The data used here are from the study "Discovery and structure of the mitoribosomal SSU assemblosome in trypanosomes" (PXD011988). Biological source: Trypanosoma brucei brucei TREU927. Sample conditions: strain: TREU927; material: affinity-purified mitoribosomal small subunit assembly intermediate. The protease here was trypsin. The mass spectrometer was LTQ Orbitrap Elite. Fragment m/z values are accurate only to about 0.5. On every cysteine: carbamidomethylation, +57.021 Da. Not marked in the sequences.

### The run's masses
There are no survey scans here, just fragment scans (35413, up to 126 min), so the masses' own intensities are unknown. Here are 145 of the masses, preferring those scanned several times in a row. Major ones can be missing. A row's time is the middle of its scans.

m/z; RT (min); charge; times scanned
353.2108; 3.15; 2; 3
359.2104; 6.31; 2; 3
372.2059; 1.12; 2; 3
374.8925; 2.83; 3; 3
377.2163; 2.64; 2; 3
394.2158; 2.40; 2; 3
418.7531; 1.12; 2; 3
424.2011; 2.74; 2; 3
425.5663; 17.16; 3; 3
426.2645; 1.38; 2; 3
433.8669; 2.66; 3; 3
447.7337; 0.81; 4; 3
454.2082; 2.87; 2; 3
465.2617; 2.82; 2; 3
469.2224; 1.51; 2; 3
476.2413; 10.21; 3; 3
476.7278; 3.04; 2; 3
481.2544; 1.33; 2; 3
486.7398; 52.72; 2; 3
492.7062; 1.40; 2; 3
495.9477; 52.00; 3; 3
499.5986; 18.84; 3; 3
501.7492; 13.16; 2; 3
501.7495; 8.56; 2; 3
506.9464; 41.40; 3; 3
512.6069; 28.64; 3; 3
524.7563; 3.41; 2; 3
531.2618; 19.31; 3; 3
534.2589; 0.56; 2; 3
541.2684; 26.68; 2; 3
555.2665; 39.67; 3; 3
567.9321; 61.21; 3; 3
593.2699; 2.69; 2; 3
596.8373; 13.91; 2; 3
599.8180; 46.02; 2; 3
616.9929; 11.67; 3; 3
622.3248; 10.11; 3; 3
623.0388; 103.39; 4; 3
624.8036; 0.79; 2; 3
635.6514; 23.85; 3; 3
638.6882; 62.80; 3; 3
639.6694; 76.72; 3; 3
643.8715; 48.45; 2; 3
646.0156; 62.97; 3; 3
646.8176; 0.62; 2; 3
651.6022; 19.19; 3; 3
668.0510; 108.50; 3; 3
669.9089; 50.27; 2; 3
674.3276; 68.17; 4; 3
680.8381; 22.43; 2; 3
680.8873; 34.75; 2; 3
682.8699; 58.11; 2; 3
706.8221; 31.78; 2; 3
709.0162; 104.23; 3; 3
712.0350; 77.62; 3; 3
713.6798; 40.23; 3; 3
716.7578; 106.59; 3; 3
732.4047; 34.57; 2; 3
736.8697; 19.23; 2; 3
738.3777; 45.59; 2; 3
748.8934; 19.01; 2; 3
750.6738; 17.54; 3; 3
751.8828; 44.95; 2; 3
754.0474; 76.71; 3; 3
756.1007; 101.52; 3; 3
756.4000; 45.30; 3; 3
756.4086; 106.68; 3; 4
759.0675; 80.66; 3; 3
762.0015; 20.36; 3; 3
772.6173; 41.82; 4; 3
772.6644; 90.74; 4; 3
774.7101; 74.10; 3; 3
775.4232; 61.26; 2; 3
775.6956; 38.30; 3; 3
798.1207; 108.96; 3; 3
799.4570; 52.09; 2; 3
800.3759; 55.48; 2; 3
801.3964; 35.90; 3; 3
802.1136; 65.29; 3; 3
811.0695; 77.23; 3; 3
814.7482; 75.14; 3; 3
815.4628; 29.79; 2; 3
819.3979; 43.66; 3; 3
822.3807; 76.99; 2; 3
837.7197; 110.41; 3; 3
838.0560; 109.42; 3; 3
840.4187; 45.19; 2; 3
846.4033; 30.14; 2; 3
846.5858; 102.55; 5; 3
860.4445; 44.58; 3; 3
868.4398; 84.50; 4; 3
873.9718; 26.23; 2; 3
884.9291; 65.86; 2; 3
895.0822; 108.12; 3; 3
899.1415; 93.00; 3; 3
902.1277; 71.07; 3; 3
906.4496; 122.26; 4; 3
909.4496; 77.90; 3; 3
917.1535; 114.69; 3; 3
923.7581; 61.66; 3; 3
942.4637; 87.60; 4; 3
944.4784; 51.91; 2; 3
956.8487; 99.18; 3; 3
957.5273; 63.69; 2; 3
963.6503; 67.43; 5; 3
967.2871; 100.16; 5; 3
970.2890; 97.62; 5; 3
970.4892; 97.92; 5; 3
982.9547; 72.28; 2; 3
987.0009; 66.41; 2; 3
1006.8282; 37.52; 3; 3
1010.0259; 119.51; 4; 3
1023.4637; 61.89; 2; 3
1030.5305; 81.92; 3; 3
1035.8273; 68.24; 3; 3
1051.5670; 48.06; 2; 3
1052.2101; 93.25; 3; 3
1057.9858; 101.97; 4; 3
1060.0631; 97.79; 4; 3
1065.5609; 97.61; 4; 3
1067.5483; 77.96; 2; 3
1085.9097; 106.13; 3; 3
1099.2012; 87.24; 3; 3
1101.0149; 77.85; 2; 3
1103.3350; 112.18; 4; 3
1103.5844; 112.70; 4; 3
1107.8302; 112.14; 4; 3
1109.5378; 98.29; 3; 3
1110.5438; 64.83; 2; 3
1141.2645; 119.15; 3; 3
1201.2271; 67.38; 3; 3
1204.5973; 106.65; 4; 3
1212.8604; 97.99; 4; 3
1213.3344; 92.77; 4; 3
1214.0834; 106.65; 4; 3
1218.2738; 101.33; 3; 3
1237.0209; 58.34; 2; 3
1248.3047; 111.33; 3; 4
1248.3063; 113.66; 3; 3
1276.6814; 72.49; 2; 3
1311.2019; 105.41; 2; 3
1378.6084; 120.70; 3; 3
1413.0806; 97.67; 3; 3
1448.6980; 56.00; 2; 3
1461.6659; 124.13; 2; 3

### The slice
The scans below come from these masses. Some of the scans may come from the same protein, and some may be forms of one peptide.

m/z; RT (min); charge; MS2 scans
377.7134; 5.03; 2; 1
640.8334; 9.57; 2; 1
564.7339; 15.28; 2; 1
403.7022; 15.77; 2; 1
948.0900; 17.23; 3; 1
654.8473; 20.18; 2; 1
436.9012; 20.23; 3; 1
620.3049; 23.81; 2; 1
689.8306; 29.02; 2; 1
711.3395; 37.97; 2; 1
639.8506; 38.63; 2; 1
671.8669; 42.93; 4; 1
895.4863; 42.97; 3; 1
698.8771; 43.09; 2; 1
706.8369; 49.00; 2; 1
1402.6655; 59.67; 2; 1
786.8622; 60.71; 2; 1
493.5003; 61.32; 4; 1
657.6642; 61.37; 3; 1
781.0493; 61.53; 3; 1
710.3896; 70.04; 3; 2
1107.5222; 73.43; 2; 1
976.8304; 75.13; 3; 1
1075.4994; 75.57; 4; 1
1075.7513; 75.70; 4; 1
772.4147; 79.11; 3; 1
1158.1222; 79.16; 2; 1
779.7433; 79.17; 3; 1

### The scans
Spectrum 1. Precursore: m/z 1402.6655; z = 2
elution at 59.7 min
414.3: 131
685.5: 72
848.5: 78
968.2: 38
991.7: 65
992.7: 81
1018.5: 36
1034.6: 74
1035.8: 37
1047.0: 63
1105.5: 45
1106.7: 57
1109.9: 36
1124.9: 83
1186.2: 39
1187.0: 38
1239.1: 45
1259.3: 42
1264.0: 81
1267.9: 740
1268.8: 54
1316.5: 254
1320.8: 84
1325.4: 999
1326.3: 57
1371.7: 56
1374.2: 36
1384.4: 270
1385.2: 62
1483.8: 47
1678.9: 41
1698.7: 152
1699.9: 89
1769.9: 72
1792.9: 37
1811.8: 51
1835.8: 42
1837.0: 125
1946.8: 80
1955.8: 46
First choice: no reliable match

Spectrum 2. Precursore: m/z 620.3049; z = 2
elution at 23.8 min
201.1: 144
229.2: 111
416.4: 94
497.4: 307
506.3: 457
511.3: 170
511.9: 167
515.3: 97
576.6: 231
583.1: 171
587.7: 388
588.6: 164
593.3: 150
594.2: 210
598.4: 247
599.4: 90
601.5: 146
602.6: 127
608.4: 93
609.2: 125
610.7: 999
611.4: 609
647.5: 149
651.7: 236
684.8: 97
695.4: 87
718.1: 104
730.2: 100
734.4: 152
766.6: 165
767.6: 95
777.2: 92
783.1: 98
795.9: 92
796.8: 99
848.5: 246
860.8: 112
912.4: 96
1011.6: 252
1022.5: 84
First choice: DIYNSACVVAK
Estimated probability: 99%
What each peak is:
a2 or y2-NH3 201.1
b2 229.2
y4 416.4
y9-H2O++ 497.4
b4 or y9++ 506.3
b5 593.3
y6 647.5
y7 734.4
y8 848.5
y9 1011.6
b9 1022.5

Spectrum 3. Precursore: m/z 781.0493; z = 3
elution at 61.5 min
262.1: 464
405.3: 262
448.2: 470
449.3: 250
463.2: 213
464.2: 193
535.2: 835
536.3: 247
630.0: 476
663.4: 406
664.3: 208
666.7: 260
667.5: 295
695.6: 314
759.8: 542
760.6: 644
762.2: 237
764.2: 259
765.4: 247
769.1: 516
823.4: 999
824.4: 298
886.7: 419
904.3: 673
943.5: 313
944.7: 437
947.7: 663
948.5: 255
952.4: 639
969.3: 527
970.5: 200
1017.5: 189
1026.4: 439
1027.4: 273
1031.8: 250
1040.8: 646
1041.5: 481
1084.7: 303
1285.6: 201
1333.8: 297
First choice: KLYPQLSLLSDMECQSWSR
Estimated probability: 99%
What each peak is:
y2 262.1
b3 405.3
y3 448.2
y4 535.2
y4 iso1 536.3
b11++ 630.0
y5 663.4
y5 iso1 664.3
b12++ 695.6
b13++ 759.8
y6 823.4
y6 iso1 824.4
b15++ 904.3
b8 943.5
b16++ 947.7
y7 952.4
y16++ 969.3
b17++ 1040.8
y10 1285.6

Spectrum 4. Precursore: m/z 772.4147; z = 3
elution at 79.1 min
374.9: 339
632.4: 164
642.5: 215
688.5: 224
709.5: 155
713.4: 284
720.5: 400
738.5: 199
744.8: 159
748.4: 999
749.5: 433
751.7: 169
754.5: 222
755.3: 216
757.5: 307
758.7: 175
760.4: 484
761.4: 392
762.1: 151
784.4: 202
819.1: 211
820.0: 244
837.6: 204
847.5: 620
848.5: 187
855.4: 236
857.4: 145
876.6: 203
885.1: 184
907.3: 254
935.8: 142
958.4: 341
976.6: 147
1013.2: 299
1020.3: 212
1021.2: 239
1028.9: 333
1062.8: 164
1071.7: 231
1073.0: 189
First choice: VALSSALAYFQSTEVPYIVTR
Estimated probability: 90%
What each peak is:
y6++ 374.9
b7 642.5
b8 713.4
y12++ 720.5
y6 748.4
y6 iso1 749.5
b15++ 784.4
y14++ 837.6
y7 847.5
b9 876.6
y15-H2O++ 885.1
y8 976.6

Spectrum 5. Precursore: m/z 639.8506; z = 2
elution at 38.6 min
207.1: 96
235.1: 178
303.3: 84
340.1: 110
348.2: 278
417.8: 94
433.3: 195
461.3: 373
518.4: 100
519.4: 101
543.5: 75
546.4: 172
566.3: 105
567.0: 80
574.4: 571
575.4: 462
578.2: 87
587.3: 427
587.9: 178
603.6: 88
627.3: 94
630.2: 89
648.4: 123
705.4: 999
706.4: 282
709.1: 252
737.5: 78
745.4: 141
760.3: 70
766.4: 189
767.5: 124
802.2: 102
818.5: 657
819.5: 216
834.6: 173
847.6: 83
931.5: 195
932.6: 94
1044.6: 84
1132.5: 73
First choice: YALLIGESDAVK
Estimated probability: 99%
What each peak is:
a2 207.1
b2 235.1
b3 348.2
a4 433.3
b4 461.3
y5 519.4
a5 546.4
b5 574.4
y6 648.4
y7 705.4
y7 iso1 706.4
b7 760.3
y8 818.5
y8 iso1 819.5
b8 847.6
y9 931.5
y9 iso1 932.6
y10 1044.6
b11 1132.5

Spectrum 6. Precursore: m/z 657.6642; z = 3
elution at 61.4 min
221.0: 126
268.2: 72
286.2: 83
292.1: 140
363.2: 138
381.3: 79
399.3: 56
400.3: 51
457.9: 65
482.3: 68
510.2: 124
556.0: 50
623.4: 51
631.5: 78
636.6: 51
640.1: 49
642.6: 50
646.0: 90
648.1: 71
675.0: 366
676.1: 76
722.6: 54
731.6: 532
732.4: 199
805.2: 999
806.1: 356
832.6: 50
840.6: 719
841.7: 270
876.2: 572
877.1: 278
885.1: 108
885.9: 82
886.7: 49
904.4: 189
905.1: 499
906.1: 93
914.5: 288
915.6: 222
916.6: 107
First choice: YGAAFISAVIDRYEHMK
Estimated probability: 90%
What each peak is:
b2 221.0
b3 292.1
b4 363.2
b5 510.2
b6 623.4
y10++ 631.5
y11++ 675.0
y12++ 731.6
y13++ 805.2
y14++ 840.6
y15++ 876.2

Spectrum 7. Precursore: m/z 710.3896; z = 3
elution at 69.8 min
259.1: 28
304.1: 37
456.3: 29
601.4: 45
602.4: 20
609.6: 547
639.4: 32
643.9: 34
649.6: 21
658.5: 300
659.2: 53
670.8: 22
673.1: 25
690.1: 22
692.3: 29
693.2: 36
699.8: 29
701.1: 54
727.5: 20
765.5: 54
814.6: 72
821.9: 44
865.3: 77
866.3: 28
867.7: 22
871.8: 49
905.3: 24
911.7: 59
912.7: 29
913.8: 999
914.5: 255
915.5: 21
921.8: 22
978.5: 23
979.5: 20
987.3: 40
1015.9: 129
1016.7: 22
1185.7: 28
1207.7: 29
First choice: VGFPSLQFGVWPSPDVLKR
Estimated probability: 99%
What each peak is:
b3 304.1
b6 601.4
b6 iso1 602.4
y16+++ or b11++ 609.6
b12++ 658.5
y12++ 701.1
y6 727.5
y7 814.6
y14++ 821.9
y15++ 865.3
y8 911.7
y8 iso1 912.7
y16++ 913.8
y17++ 987.3
y18++ 1015.9

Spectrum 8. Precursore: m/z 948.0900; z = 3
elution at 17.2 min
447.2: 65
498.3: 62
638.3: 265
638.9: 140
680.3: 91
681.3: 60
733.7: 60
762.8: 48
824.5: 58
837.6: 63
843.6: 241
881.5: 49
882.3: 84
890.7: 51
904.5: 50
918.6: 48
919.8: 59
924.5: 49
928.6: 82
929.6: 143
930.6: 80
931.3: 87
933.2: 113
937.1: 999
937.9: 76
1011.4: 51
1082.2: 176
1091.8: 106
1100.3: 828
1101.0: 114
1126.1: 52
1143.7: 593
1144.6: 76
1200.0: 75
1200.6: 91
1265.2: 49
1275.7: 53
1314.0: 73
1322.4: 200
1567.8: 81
First choice: AQDELSPNDPEKQDLPNRDSECER
Estimated probability: 90%
What each peak is:
y3-NH3 447.2
y10++ 638.3
y5 680.3
y18+++ 733.7
y19+++ 762.8
y21+++ 843.6
y23+++ 924.5
y15++ 937.1
b19++ 1082.2
y18++ 1100.3
y19++ 1143.7
y20++ 1200.0
y10 1275.7
y22++ 1322.4
b14 1567.8

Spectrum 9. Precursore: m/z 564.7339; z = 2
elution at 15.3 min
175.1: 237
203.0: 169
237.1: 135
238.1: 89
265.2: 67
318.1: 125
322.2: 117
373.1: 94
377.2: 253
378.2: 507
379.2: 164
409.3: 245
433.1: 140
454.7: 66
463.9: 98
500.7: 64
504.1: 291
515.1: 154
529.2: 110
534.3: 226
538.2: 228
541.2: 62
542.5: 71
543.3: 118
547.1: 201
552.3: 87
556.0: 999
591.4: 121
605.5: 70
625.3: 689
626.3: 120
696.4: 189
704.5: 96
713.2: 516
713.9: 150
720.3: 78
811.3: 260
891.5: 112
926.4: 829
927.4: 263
First choice: AMDDASESFR
Estimated probability: 99%
What each peak is:
y1 or a2 175.1
b2 203.0
b3 318.1
y2 322.2
y3 409.3
b4 433.1
y8-H2O++ 454.7
y8++ 463.9
b5 504.1
y9++ 529.2
y4 538.2
prec-H2O++ 556.0
y5 625.3
y5 iso1 626.3
y6 696.4
b7 720.3
y7 811.3
y8 926.4
y8 iso1 927.4

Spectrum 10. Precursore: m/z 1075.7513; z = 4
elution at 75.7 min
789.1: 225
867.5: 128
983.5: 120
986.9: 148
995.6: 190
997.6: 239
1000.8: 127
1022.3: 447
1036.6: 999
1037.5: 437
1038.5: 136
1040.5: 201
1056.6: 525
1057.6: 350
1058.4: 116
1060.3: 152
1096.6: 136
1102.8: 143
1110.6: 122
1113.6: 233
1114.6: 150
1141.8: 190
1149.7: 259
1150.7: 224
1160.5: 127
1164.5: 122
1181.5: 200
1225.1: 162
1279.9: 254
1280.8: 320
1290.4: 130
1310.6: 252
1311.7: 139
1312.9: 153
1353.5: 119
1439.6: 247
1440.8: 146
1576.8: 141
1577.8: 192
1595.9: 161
First choice: VDLFFYRDPEEALKQEEATAAAEVHEEADEGYGWVER picked at isotope +1
Estimated probability: 90%
What each peak is:
y8 995.6
b27+++ 1040.5
b8 1056.6
b8 iso1 1057.6
y19++ 1060.3
y9 1110.6
b19++ 1141.8
y10-NH3 or b31+++ 1164.5
y10 1181.5
y11 1310.6
y11 iso1 1311.7
b23++ 1312.9
y12 1439.6
y12 iso1 1440.8
y13 1576.8
b13-H2O 1577.8
b13 1595.9

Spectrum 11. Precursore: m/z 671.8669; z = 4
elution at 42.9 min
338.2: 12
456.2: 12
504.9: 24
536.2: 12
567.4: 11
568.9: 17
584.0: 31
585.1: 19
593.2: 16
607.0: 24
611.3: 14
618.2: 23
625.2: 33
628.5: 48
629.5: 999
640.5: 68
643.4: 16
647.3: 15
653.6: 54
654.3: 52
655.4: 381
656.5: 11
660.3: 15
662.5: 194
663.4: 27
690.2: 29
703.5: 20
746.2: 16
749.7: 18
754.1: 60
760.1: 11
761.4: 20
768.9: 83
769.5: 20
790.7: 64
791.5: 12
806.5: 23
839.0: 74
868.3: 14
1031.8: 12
First choice: VAPLGGKPMVEVQVLPAVHVADNESK
Estimated probability: 99%
What each peak is:
y11++ 584.0
y12++ 640.5
y13++ 690.2
y14++ 754.1
y22+++ or b23-H2O+++ 768.9
y23+++ 806.5
y24+++ 839.0

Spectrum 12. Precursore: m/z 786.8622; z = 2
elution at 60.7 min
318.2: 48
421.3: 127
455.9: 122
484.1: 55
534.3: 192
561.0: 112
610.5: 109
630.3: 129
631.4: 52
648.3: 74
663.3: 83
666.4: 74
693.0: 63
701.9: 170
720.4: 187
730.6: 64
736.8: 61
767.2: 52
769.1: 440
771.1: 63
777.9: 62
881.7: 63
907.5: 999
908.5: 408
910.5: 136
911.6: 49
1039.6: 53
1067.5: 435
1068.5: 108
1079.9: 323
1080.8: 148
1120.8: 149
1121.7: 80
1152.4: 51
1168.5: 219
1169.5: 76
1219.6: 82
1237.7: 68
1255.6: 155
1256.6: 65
First choice: LGFSTCPFELMDR
Estimated probability: 99%
What each peak is:
b3 318.2
y3 421.3
y4 534.3
b6-H2O 648.3
y5 663.3
b6 666.4
y11-H2O++ 693.0
y11++ 701.9
y12++ 730.6
prec-H2O++ 777.9
y7 907.5
y7 iso1 908.5
b8 910.5
b8 iso1 911.6
b9 1039.6
y8 1067.5
y8 iso1 1068.5
y9 1168.5
y9 iso1 1169.5
y10-H2O 1237.7
y10 1255.6
y10 iso1 1256.6

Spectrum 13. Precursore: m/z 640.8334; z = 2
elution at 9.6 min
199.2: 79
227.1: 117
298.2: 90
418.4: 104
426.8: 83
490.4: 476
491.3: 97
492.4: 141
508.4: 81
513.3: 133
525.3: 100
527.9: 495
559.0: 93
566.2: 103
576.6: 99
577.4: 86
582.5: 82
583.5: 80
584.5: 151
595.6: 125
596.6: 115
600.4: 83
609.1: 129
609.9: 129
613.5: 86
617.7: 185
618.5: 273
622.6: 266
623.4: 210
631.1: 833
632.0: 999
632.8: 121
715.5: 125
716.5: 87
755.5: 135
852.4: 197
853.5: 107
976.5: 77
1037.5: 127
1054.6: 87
First choice: LLAMHCHLGTK
Estimated probability: 99%
What each peak is:
a2 199.2
b2 227.1
b3 298.2
y4 418.4
y7++ 426.8
y8++ 492.4
y9++ 527.9
b5 566.2
y10++ 584.5
prec-H2O++ 632.0
y6 715.5
y7 852.4
y7 iso1 853.5
b8 976.5
y9-NH3 1037.5
y9 1054.6

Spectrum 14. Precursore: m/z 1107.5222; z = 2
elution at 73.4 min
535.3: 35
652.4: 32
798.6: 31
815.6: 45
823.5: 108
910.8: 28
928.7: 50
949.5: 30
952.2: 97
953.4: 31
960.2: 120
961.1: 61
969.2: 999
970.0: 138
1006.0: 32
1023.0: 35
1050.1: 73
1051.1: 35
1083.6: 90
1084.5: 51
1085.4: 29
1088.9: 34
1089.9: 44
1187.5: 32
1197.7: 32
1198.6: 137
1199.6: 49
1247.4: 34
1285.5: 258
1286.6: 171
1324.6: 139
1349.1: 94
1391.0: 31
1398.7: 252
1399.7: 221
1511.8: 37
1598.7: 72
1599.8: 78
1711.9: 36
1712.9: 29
First choice: LYPQLSLLSDMECQSWSR picked at isotope +1
Estimated probability: 99%
What each peak is:
y4 535.3
b7-NH3 798.6
b7 815.6
y6 823.5
b8-H2O 910.8
b8 928.7
y16-H2O++ 960.2
y16++ 969.2
y8 1083.6
y8 iso1 1084.5
y9 1198.6
y9 iso1 1199.6
y10 1285.5
y10 iso1 1286.6
y11 1398.7
y11 iso1 1399.7
y12 1511.8
y13 1598.7
y13 iso1 1599.8
y14 1711.9
y14 iso1 1712.9

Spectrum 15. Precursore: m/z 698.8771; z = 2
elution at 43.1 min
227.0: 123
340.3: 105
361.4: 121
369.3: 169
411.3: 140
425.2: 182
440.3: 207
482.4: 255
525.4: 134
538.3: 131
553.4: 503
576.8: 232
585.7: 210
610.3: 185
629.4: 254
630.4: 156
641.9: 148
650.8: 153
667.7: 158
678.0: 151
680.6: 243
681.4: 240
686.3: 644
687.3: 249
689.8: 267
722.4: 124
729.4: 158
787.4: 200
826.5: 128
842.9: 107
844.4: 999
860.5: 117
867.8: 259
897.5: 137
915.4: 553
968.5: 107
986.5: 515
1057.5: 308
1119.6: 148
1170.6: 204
First choice: LLLAAAGTGGFYDK
Estimated probability: 99%
What each peak is:
b3 340.3
b4 411.3
y3 425.2
b5 482.4
a6 525.4
b6 553.4
b7 610.3
y5 629.4
y6 686.3
y6 iso1 687.3
prec-H2O++ 689.8
y7 787.4
y8 844.4
y9 915.4
y10-H2O 968.5
y10 986.5
y11 1057.5
y12 1170.6

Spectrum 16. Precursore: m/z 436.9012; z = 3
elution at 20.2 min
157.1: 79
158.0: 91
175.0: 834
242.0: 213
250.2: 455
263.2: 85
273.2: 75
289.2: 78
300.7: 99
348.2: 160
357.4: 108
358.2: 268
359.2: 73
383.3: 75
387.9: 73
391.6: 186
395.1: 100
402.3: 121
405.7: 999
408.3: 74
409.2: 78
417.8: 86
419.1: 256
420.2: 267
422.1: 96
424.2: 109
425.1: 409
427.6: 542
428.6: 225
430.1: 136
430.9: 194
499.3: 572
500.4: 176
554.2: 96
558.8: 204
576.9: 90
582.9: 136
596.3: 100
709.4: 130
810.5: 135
First choice: HSELELTPINR
Estimated probability: 99%
What each peak is:
y1-H2O 157.1
y1 175.0
y4++ 250.2
y2 289.2
y5++ 300.7
y6++ 357.4
y3 402.3
b7++ 405.7
y7++ 422.1
y4 499.3
y4 iso1 500.4
b10-H2O++ 558.8
b5 596.3
b6 709.4
b7 810.5

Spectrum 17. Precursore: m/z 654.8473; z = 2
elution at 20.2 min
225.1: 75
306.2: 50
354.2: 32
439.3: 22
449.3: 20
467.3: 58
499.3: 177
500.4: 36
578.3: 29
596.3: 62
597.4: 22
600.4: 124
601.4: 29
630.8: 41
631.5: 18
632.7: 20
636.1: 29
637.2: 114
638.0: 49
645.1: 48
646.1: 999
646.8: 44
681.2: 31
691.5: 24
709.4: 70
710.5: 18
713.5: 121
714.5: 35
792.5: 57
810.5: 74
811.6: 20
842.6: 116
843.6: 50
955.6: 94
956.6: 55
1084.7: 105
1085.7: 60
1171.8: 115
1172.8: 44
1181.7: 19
Same neutral mass as scan 16, in a different charge state and at about the same time. Recurring here: scan 16's b5, b6, b7 and y4.
First choice: HSELELTPINR
Estimated probability: 99%
What each peak is:
b2 225.1
b3 354.2
a4 439.3
b4-H2O 449.3
b4 467.3
y4 499.3
y4 iso1 500.4
b5-H2O 578.3
b5 596.3
b5 iso1 597.4
y5 600.4
y5 iso1 601.4
prec-H2O++ 646.1
b6-H2O 691.5
b6 709.4
b6 iso1 710.5
y6 713.5
y6 iso1 714.5
b7-H2O 792.5
b7 810.5
b7 iso1 811.6
y7 842.6
y7 iso1 843.6
y8 955.6
y8 iso1 956.6
y9 1084.7
y9 iso1 1085.7
y10 1171.8
y10 iso1 1172.8

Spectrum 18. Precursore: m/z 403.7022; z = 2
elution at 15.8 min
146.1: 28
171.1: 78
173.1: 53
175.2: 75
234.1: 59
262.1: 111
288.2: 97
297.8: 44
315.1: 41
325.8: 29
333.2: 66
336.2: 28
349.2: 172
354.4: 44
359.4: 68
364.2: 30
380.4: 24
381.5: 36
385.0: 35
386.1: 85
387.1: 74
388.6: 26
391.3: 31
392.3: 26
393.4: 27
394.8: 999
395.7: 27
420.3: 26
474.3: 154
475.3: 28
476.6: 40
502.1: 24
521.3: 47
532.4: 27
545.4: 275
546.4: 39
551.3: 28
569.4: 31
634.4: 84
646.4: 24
First choice: RMGEASR
Estimated probability: 60%
Could also be: other [40%]
What each peak is:
y1 175.2
y2 262.1
b2 288.2
y3 333.2
prec-H2O++ 394.8
b4 474.3
b4 iso1 475.3
b5 545.4
b5 iso1 546.4

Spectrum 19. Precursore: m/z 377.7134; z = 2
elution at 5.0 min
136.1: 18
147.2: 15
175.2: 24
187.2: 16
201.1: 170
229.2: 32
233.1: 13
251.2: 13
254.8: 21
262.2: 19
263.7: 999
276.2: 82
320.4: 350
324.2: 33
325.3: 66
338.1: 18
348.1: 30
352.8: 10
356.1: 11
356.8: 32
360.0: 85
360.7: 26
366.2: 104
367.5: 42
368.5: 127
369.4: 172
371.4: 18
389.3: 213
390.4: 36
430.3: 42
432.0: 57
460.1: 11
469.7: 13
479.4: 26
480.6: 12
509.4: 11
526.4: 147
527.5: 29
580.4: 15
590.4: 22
First choice: unassigned

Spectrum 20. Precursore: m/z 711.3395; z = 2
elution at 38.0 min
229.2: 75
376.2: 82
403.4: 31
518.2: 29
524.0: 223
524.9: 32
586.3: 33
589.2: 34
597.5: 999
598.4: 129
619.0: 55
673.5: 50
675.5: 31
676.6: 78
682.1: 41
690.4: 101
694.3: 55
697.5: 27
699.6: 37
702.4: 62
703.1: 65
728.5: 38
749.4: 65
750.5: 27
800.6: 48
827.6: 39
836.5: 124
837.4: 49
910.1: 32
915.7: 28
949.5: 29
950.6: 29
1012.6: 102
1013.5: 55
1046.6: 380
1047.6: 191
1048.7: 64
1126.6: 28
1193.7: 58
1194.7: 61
First choice: VEFPISCADEVR
Estimated probability: 99%
What each peak is:
b2 229.2
b3 376.2
y3 403.4
y9++ 524.0
b5 586.3
y5 589.2
y10++ 597.5
b6 673.5
y6 749.4
y6 iso1 750.5
y7 836.5
y7 iso1 837.4
y8 949.5
y9 1046.6
y9 iso1 1047.6
y10 1193.7

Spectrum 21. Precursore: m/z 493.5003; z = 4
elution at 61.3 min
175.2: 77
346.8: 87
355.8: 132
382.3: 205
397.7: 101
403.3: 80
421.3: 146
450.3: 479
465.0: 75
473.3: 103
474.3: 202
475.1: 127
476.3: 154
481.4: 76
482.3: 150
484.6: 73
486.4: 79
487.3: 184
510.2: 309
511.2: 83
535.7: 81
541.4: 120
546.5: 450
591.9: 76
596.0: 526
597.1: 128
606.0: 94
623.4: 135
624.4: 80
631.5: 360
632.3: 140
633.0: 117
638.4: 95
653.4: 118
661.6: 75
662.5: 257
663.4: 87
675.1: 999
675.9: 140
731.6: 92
Same neutral mass as scan 6, at another charge and at about the same time. Shared peaks include scan 6's b5, b6, y10++, y11++ and y12++.
First choice: YGAAFISAVIDRYEHMK
Estimated probability: 90%
What each peak is:
b8-H2O++ 382.3
y9+++ 397.7
y10+++ 421.3
y11+++ 450.3
b5 510.2
b5 iso1 511.2
y8++ 546.5
y9++ 596.0
b6 623.4
y10++ 631.5
y11++ 675.1
y12++ 731.6

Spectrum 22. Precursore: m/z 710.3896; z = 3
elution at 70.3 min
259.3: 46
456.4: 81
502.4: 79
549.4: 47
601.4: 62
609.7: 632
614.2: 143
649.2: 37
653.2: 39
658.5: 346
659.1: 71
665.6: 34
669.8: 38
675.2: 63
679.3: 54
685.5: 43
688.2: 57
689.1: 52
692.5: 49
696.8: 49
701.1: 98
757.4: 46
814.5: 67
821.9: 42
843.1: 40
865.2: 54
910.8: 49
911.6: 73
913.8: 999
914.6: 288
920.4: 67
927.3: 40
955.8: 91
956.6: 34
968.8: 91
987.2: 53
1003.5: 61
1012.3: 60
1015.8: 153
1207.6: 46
The same precursor as scan 7. The peaks in common include that scan's b6, y7, y8, y12++, y15++, y16++, y17++ and y18++.
First choice: VGFPSLQFGVWPSPDVLKR
Estimated probability: 99%
What each peak is:
y8++ 456.4
y9++ 549.4
b6 601.4
y16+++ or b11++ 609.7
b12++ or y17+++ 658.5
y12++ 701.1
y7 814.5
y15++ 865.2
y8 911.6
y16++ 913.8
y17++ 987.2
y18++ 1015.8

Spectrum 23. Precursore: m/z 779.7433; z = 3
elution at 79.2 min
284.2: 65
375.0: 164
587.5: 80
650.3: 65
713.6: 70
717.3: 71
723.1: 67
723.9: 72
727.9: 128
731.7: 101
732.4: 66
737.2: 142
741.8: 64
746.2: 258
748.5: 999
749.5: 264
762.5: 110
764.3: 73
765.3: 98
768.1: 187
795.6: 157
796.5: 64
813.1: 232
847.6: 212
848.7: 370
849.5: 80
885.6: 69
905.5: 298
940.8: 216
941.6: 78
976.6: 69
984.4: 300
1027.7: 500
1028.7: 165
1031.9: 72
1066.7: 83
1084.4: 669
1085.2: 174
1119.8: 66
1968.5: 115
Compared with scan 4, the neutral mass is about 21.99 Da heavier. The peaks in common include scan 4's b8, y6 and y7. Shifted by that mass, divided by the ion's charge: that scan's b15++ to 795.6, y12++ to 731.7, y14++ to 848.7.
First choice: VALSSALAYFQSTEVPYIVTR with a sodium ion in place of a proton (+21.982 Da) (unlocalised)
Estimated probability: 90%
What each peak is:
b3 284.2
y6++ or y3 375.0
b8 713.6
y12++ 731.7
b14-H2O++ 737.2
b14++ 746.2
y6 748.5
y6 iso1 749.5
b15++ 795.6
y13++ 813.1
y7 847.6
y14++ 848.7
y16++ 940.8
y17++ 984.4
y18++ 1027.7
b19++ 1031.9
y19++ 1084.4
y20++ 1119.8

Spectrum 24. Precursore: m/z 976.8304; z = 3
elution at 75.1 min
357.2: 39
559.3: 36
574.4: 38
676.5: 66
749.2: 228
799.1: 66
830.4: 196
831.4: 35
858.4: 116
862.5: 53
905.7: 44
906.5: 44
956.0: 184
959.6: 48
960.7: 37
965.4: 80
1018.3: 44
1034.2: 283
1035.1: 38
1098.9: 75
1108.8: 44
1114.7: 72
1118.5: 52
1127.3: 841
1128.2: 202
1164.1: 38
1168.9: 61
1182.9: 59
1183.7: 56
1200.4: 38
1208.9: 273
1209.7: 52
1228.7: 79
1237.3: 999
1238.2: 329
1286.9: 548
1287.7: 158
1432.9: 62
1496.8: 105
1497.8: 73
First choice: LSGVVGYGEGVTDVVPAFHTLPWGEWR
Estimated probability: 90%
What each peak is:
b4 357.2
b7 676.5
y12++ 749.2
y6 830.4
y6 iso1 831.4
y23+++ 858.4
b9 862.5
y15++ 905.7
y16++ 956.0
y18++ 1034.2
y20++ 1127.3
y21++ 1208.9
y22++ 1237.3
y23++ 1286.9
b15 1432.9
y12 1496.8
y12 iso1 1497.8

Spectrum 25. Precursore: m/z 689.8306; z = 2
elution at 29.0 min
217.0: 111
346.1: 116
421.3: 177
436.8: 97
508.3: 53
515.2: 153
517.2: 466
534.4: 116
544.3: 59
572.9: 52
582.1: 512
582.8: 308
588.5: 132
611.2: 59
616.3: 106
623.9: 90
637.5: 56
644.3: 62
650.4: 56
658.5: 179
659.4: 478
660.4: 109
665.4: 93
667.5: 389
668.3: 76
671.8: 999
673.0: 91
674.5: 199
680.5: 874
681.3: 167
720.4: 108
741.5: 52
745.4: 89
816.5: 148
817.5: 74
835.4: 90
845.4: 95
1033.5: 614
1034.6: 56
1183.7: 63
First choice: SEEPTDGEIFVR
Estimated probability: 99%
What each peak is:
b2 217.0
b3 346.1
y3 421.3
y9-H2O++ 508.3
y9++ 517.2
y4 534.4
b5 544.3
y10-H2O++ 572.9
y10++ 582.1
y11-H2O++ 637.5
b6 659.4
b6 iso1 660.4
prec-H2O++ 680.5
y6 720.4
y7 835.4
b8 845.4
y9 1033.5
y9 iso1 1034.6

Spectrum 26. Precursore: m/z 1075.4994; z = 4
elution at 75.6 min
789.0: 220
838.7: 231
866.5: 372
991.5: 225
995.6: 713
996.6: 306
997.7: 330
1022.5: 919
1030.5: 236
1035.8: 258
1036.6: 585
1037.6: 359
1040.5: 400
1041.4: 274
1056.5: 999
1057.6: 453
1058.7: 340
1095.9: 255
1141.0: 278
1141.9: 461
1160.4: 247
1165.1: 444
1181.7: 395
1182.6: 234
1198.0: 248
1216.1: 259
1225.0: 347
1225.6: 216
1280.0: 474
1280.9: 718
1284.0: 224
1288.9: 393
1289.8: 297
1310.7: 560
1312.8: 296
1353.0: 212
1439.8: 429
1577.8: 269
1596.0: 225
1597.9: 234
First choice: VDLFFYRDPEEALKQEEATAAAEVHEEADEGYGWVER
Estimated probability: 90%
What each peak is:
y13++ 789.0
y14++ 838.7
y7 866.5
y8 995.6
y8 iso1 996.6
b27+++ 1040.5
b8 1056.5
b8 iso1 1057.6
y20++ 1095.9
b19++ 1141.9
y21++ 1160.4
y10 1181.7
y10 iso1 1182.6
y22++ 1225.0
y23++ 1288.9
y11 1310.7
b23++ 1312.8
y24++ 1353.0
y12 1439.8
b13-H2O 1577.8
b13 1596.0

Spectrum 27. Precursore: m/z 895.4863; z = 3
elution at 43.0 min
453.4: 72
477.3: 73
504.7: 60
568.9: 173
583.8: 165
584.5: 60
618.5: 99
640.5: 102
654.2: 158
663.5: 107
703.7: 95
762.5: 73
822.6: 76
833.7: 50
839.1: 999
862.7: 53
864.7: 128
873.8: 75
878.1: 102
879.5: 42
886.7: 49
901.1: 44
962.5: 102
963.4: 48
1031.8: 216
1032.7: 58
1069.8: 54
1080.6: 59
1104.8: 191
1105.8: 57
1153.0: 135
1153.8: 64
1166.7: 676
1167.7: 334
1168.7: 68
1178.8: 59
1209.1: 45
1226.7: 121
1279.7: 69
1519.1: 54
Same neutral mass as scan 11, at another charge and at about the same time. Shared peaks include scan 11's y11++, y12++ and y24+++.
First choice: VAPLGGKPMVEVQVLPAVHVADNESK
Estimated probability: 90%
What each peak is:
y11++ 583.8
y12++ 640.5
b13++ 654.2
y6 663.5
b14++ 703.7
y7 762.5
y24+++ 839.1
y25+++ 862.7
b19++ 962.5
y19++ 1031.8
b22++ 1104.8
y22++ or b23-H2O++ 1153.0
y11 1166.7
y11 iso1 1167.7
b12 1178.8
y12 1279.7
b15 1519.1

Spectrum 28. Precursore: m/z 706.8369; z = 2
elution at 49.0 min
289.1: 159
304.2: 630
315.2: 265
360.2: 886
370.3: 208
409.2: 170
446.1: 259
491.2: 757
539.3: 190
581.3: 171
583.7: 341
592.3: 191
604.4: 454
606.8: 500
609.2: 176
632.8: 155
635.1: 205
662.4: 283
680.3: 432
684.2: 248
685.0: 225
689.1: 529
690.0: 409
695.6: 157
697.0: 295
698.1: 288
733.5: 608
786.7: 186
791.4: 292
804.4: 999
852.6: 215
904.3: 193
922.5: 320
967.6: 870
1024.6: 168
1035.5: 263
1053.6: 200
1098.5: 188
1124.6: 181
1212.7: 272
First choice: SINMYAELMANR
Estimated probability: 99%
What each peak is:
y2 289.1
b3 315.2
y3 360.2
y4 491.2
a5 581.3
b5-NH3 592.3
y5 604.4
y10++ 606.8
b5 609.2
b6-H2O 662.4
b6 680.3
y6 733.5
b7-H2O 791.4
y7 804.4
b8 922.5
y8 967.6
b9-H2O 1035.5
y9 1098.5
b10 1124.6
y10 1212.7

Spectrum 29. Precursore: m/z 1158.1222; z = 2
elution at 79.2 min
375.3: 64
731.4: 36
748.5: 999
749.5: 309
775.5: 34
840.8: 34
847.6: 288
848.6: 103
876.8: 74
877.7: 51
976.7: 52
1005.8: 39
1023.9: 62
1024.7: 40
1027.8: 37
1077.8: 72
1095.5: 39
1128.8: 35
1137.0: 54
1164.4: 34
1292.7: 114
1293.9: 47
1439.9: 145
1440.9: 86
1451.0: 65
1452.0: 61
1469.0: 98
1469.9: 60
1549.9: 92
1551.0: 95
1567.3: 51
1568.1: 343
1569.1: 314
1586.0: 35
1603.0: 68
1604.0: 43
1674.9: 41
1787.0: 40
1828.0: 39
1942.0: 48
The same neutral mass as scan 4, at another charge and at about the same time. Recurring here: scan 4's b9, y6, y7 and y8.
First choice: VALSSALAYFQSTEVPYIVTR
Estimated probability: 99%
What each peak is:
y3 375.3
y6-NH3 731.4
y6 748.5
y6 iso1 749.5
y7 847.6
b9 876.8
b9 iso1 877.7
y8 976.7
b10-H2O 1005.8
b10 1023.9
b10 iso1 1024.7
y9 1077.8
y11 1292.7
y11 iso1 1293.9
y12 1439.9
y12 iso1 1440.9
b14-H2O 1451.0
b14-H2O iso1 1452.0
b14 1469.0
b14 iso1 1469.9
b15-H2O 1549.9
b15-H2O iso1 1551.0
b15 1568.1
b15 iso1 1569.1
y13-NH3 1586.0
y13 1603.0
y13 iso1 1604.0
y15 1787.0
b17 1828.0

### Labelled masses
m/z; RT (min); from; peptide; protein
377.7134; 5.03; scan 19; unknown; -
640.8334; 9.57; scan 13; LLAMHCHLGTK; Small ribosomal subunit protein uS2 (Q383I8)
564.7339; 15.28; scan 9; AMDDASESFR; 3-hydroxyacyl-CoA dehydrogenase C-terminal domain-containing protein (Q38AB1)
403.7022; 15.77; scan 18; RMGEASR (uncertain); 3-hydroxyacyl-CoA dehydrogenase C-terminal domain-containing protein (Q38AB1), if the peptide is right
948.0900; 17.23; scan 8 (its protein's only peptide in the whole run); AQDELSPNDPEKQDLPNRDSECER; Uncharacterized protein (Q383W9) (rests on one peptide)
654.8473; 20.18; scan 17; HSELELTPINR; 3-hydroxyacyl-CoA dehydrogenase C-terminal domain-containing protein (Q38AB1)
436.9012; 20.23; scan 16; HSELELTPINR; 3-hydroxyacyl-CoA dehydrogenase C-terminal domain-containing protein (Q38AB1)
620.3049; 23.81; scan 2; DIYNSACVVAK; 3-hydroxyacyl-CoA dehydrogenase C-terminal domain-containing protein (Q38AB1)
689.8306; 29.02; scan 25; SEEPTDGEIFVR; 3-hydroxyacyl-CoA dehydrogenase C-terminal domain-containing protein (Q38AB1)
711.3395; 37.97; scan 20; VEFPISCADEVR; 3-hydroxyacyl-CoA dehydrogenase C-terminal domain-containing protein (Q38AB1)
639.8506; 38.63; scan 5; YALLIGESDAVK; 3-hydroxyacyl-CoA dehydrogenase C-terminal domain-containing protein (Q38AB1)
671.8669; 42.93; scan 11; VAPLGGKPMVEVQVLPAVHVADNESK; 3-hydroxyacyl-CoA dehydrogenase C-terminal domain-containing protein (Q38AB1)
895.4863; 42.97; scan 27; VAPLGGKPMVEVQVLPAVHVADNESK; 3-hydroxyacyl-CoA dehydrogenase C-terminal domain-containing protein (Q38AB1)
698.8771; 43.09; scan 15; LLLAAAGTGGFYDK; 3-hydroxyacyl-CoA dehydrogenase C-terminal domain-containing protein (Q38AB1)
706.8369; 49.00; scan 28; SINMYAELMANR; 3-hydroxyacyl-CoA dehydrogenase C-terminal domain-containing protein (Q38AB1)
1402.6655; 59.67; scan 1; unknown; -
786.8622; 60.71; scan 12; LGFSTCPFELMDR; 3-hydroxyacyl-CoA dehydrogenase C-terminal domain-containing protein (Q38AB1)
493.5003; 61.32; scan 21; YGAAFISAVIDRYEHMK; 3-hydroxyacyl-CoA dehydrogenase C-terminal domain-containing protein (Q38AB1)
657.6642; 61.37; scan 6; YGAAFISAVIDRYEHMK; 3-hydroxyacyl-CoA dehydrogenase C-terminal domain-containing protein (Q38AB1)
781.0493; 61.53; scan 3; KLYPQLSLLSDMECQSWSR; 3-hydroxyacyl-CoA dehydrogenase C-terminal domain-containing protein (Q38AB1)
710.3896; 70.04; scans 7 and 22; VGFPSLQFGVWPSPDVLKR; 3-hydroxyacyl-CoA dehydrogenase C-terminal domain-containing protein (Q38AB1)
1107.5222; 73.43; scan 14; LYPQLSLLSDMECQSWSR picked at isotope +1; 3-hydroxyacyl-CoA dehydrogenase C-terminal domain-containing protein (Q38AB1)
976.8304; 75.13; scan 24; LSGVVGYGEGVTDVVPAFHTLPWGEWR; 3-hydroxyacyl-CoA dehydrogenase C-terminal domain-containing protein (Q38AB1)
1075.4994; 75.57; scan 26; VDLFFYRDPEEALKQEEATAAAEVHEEADEGYGWVER; Small ribosomal subunit protein uS2 (Q383I8)
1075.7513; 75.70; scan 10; VDLFFYRDPEEALKQEEATAAAEVHEEADEGYGWVER picked at isotope +1; Small ribosomal subunit protein uS2 (Q383I8)
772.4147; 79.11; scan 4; VALSSALAYFQSTEVPYIVTR; 3-hydroxyacyl-CoA dehydrogenase C-terminal domain-containing protein (Q38AB1)
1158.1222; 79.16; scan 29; VALSSALAYFQSTEVPYIVTR; 3-hydroxyacyl-CoA dehydrogenase C-terminal domain-containing protein (Q38AB1)
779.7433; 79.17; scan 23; VALSSALAYFQSTEVPYIVTR plus a sodium ion in place of a proton (+21.982 Da), site not determined; 3-hydroxyacyl-CoA dehydrogenase C-terminal domain-containing protein (Q38AB1)

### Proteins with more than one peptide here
- Scans 2, 3, 4, 5, 6, 7, 9, 11, 12, 14, 15, 16, 17, 20, 21, 22, 23, 24, 25, 27, 28 and 29: 16 peptides of 3-hydroxyacyl-CoA dehydrogenase C-terminal domain-containing protein (Tb10.6k15.1930, Q38AB1). These scans cover residues 305-315, 361-437, 504-526, 590-601, 621-667, 703-732, 744-757, 771-782 and 860-869 of its 885 residues. Scan 18 may belong here too.
- Scans 10, 13 and 26: 2 peptides of Small ribosomal subunit protein uS2 (Tb11.01.2680, Q383I8). These scans cover residues 54-64 and 235-271 of its 277 residues.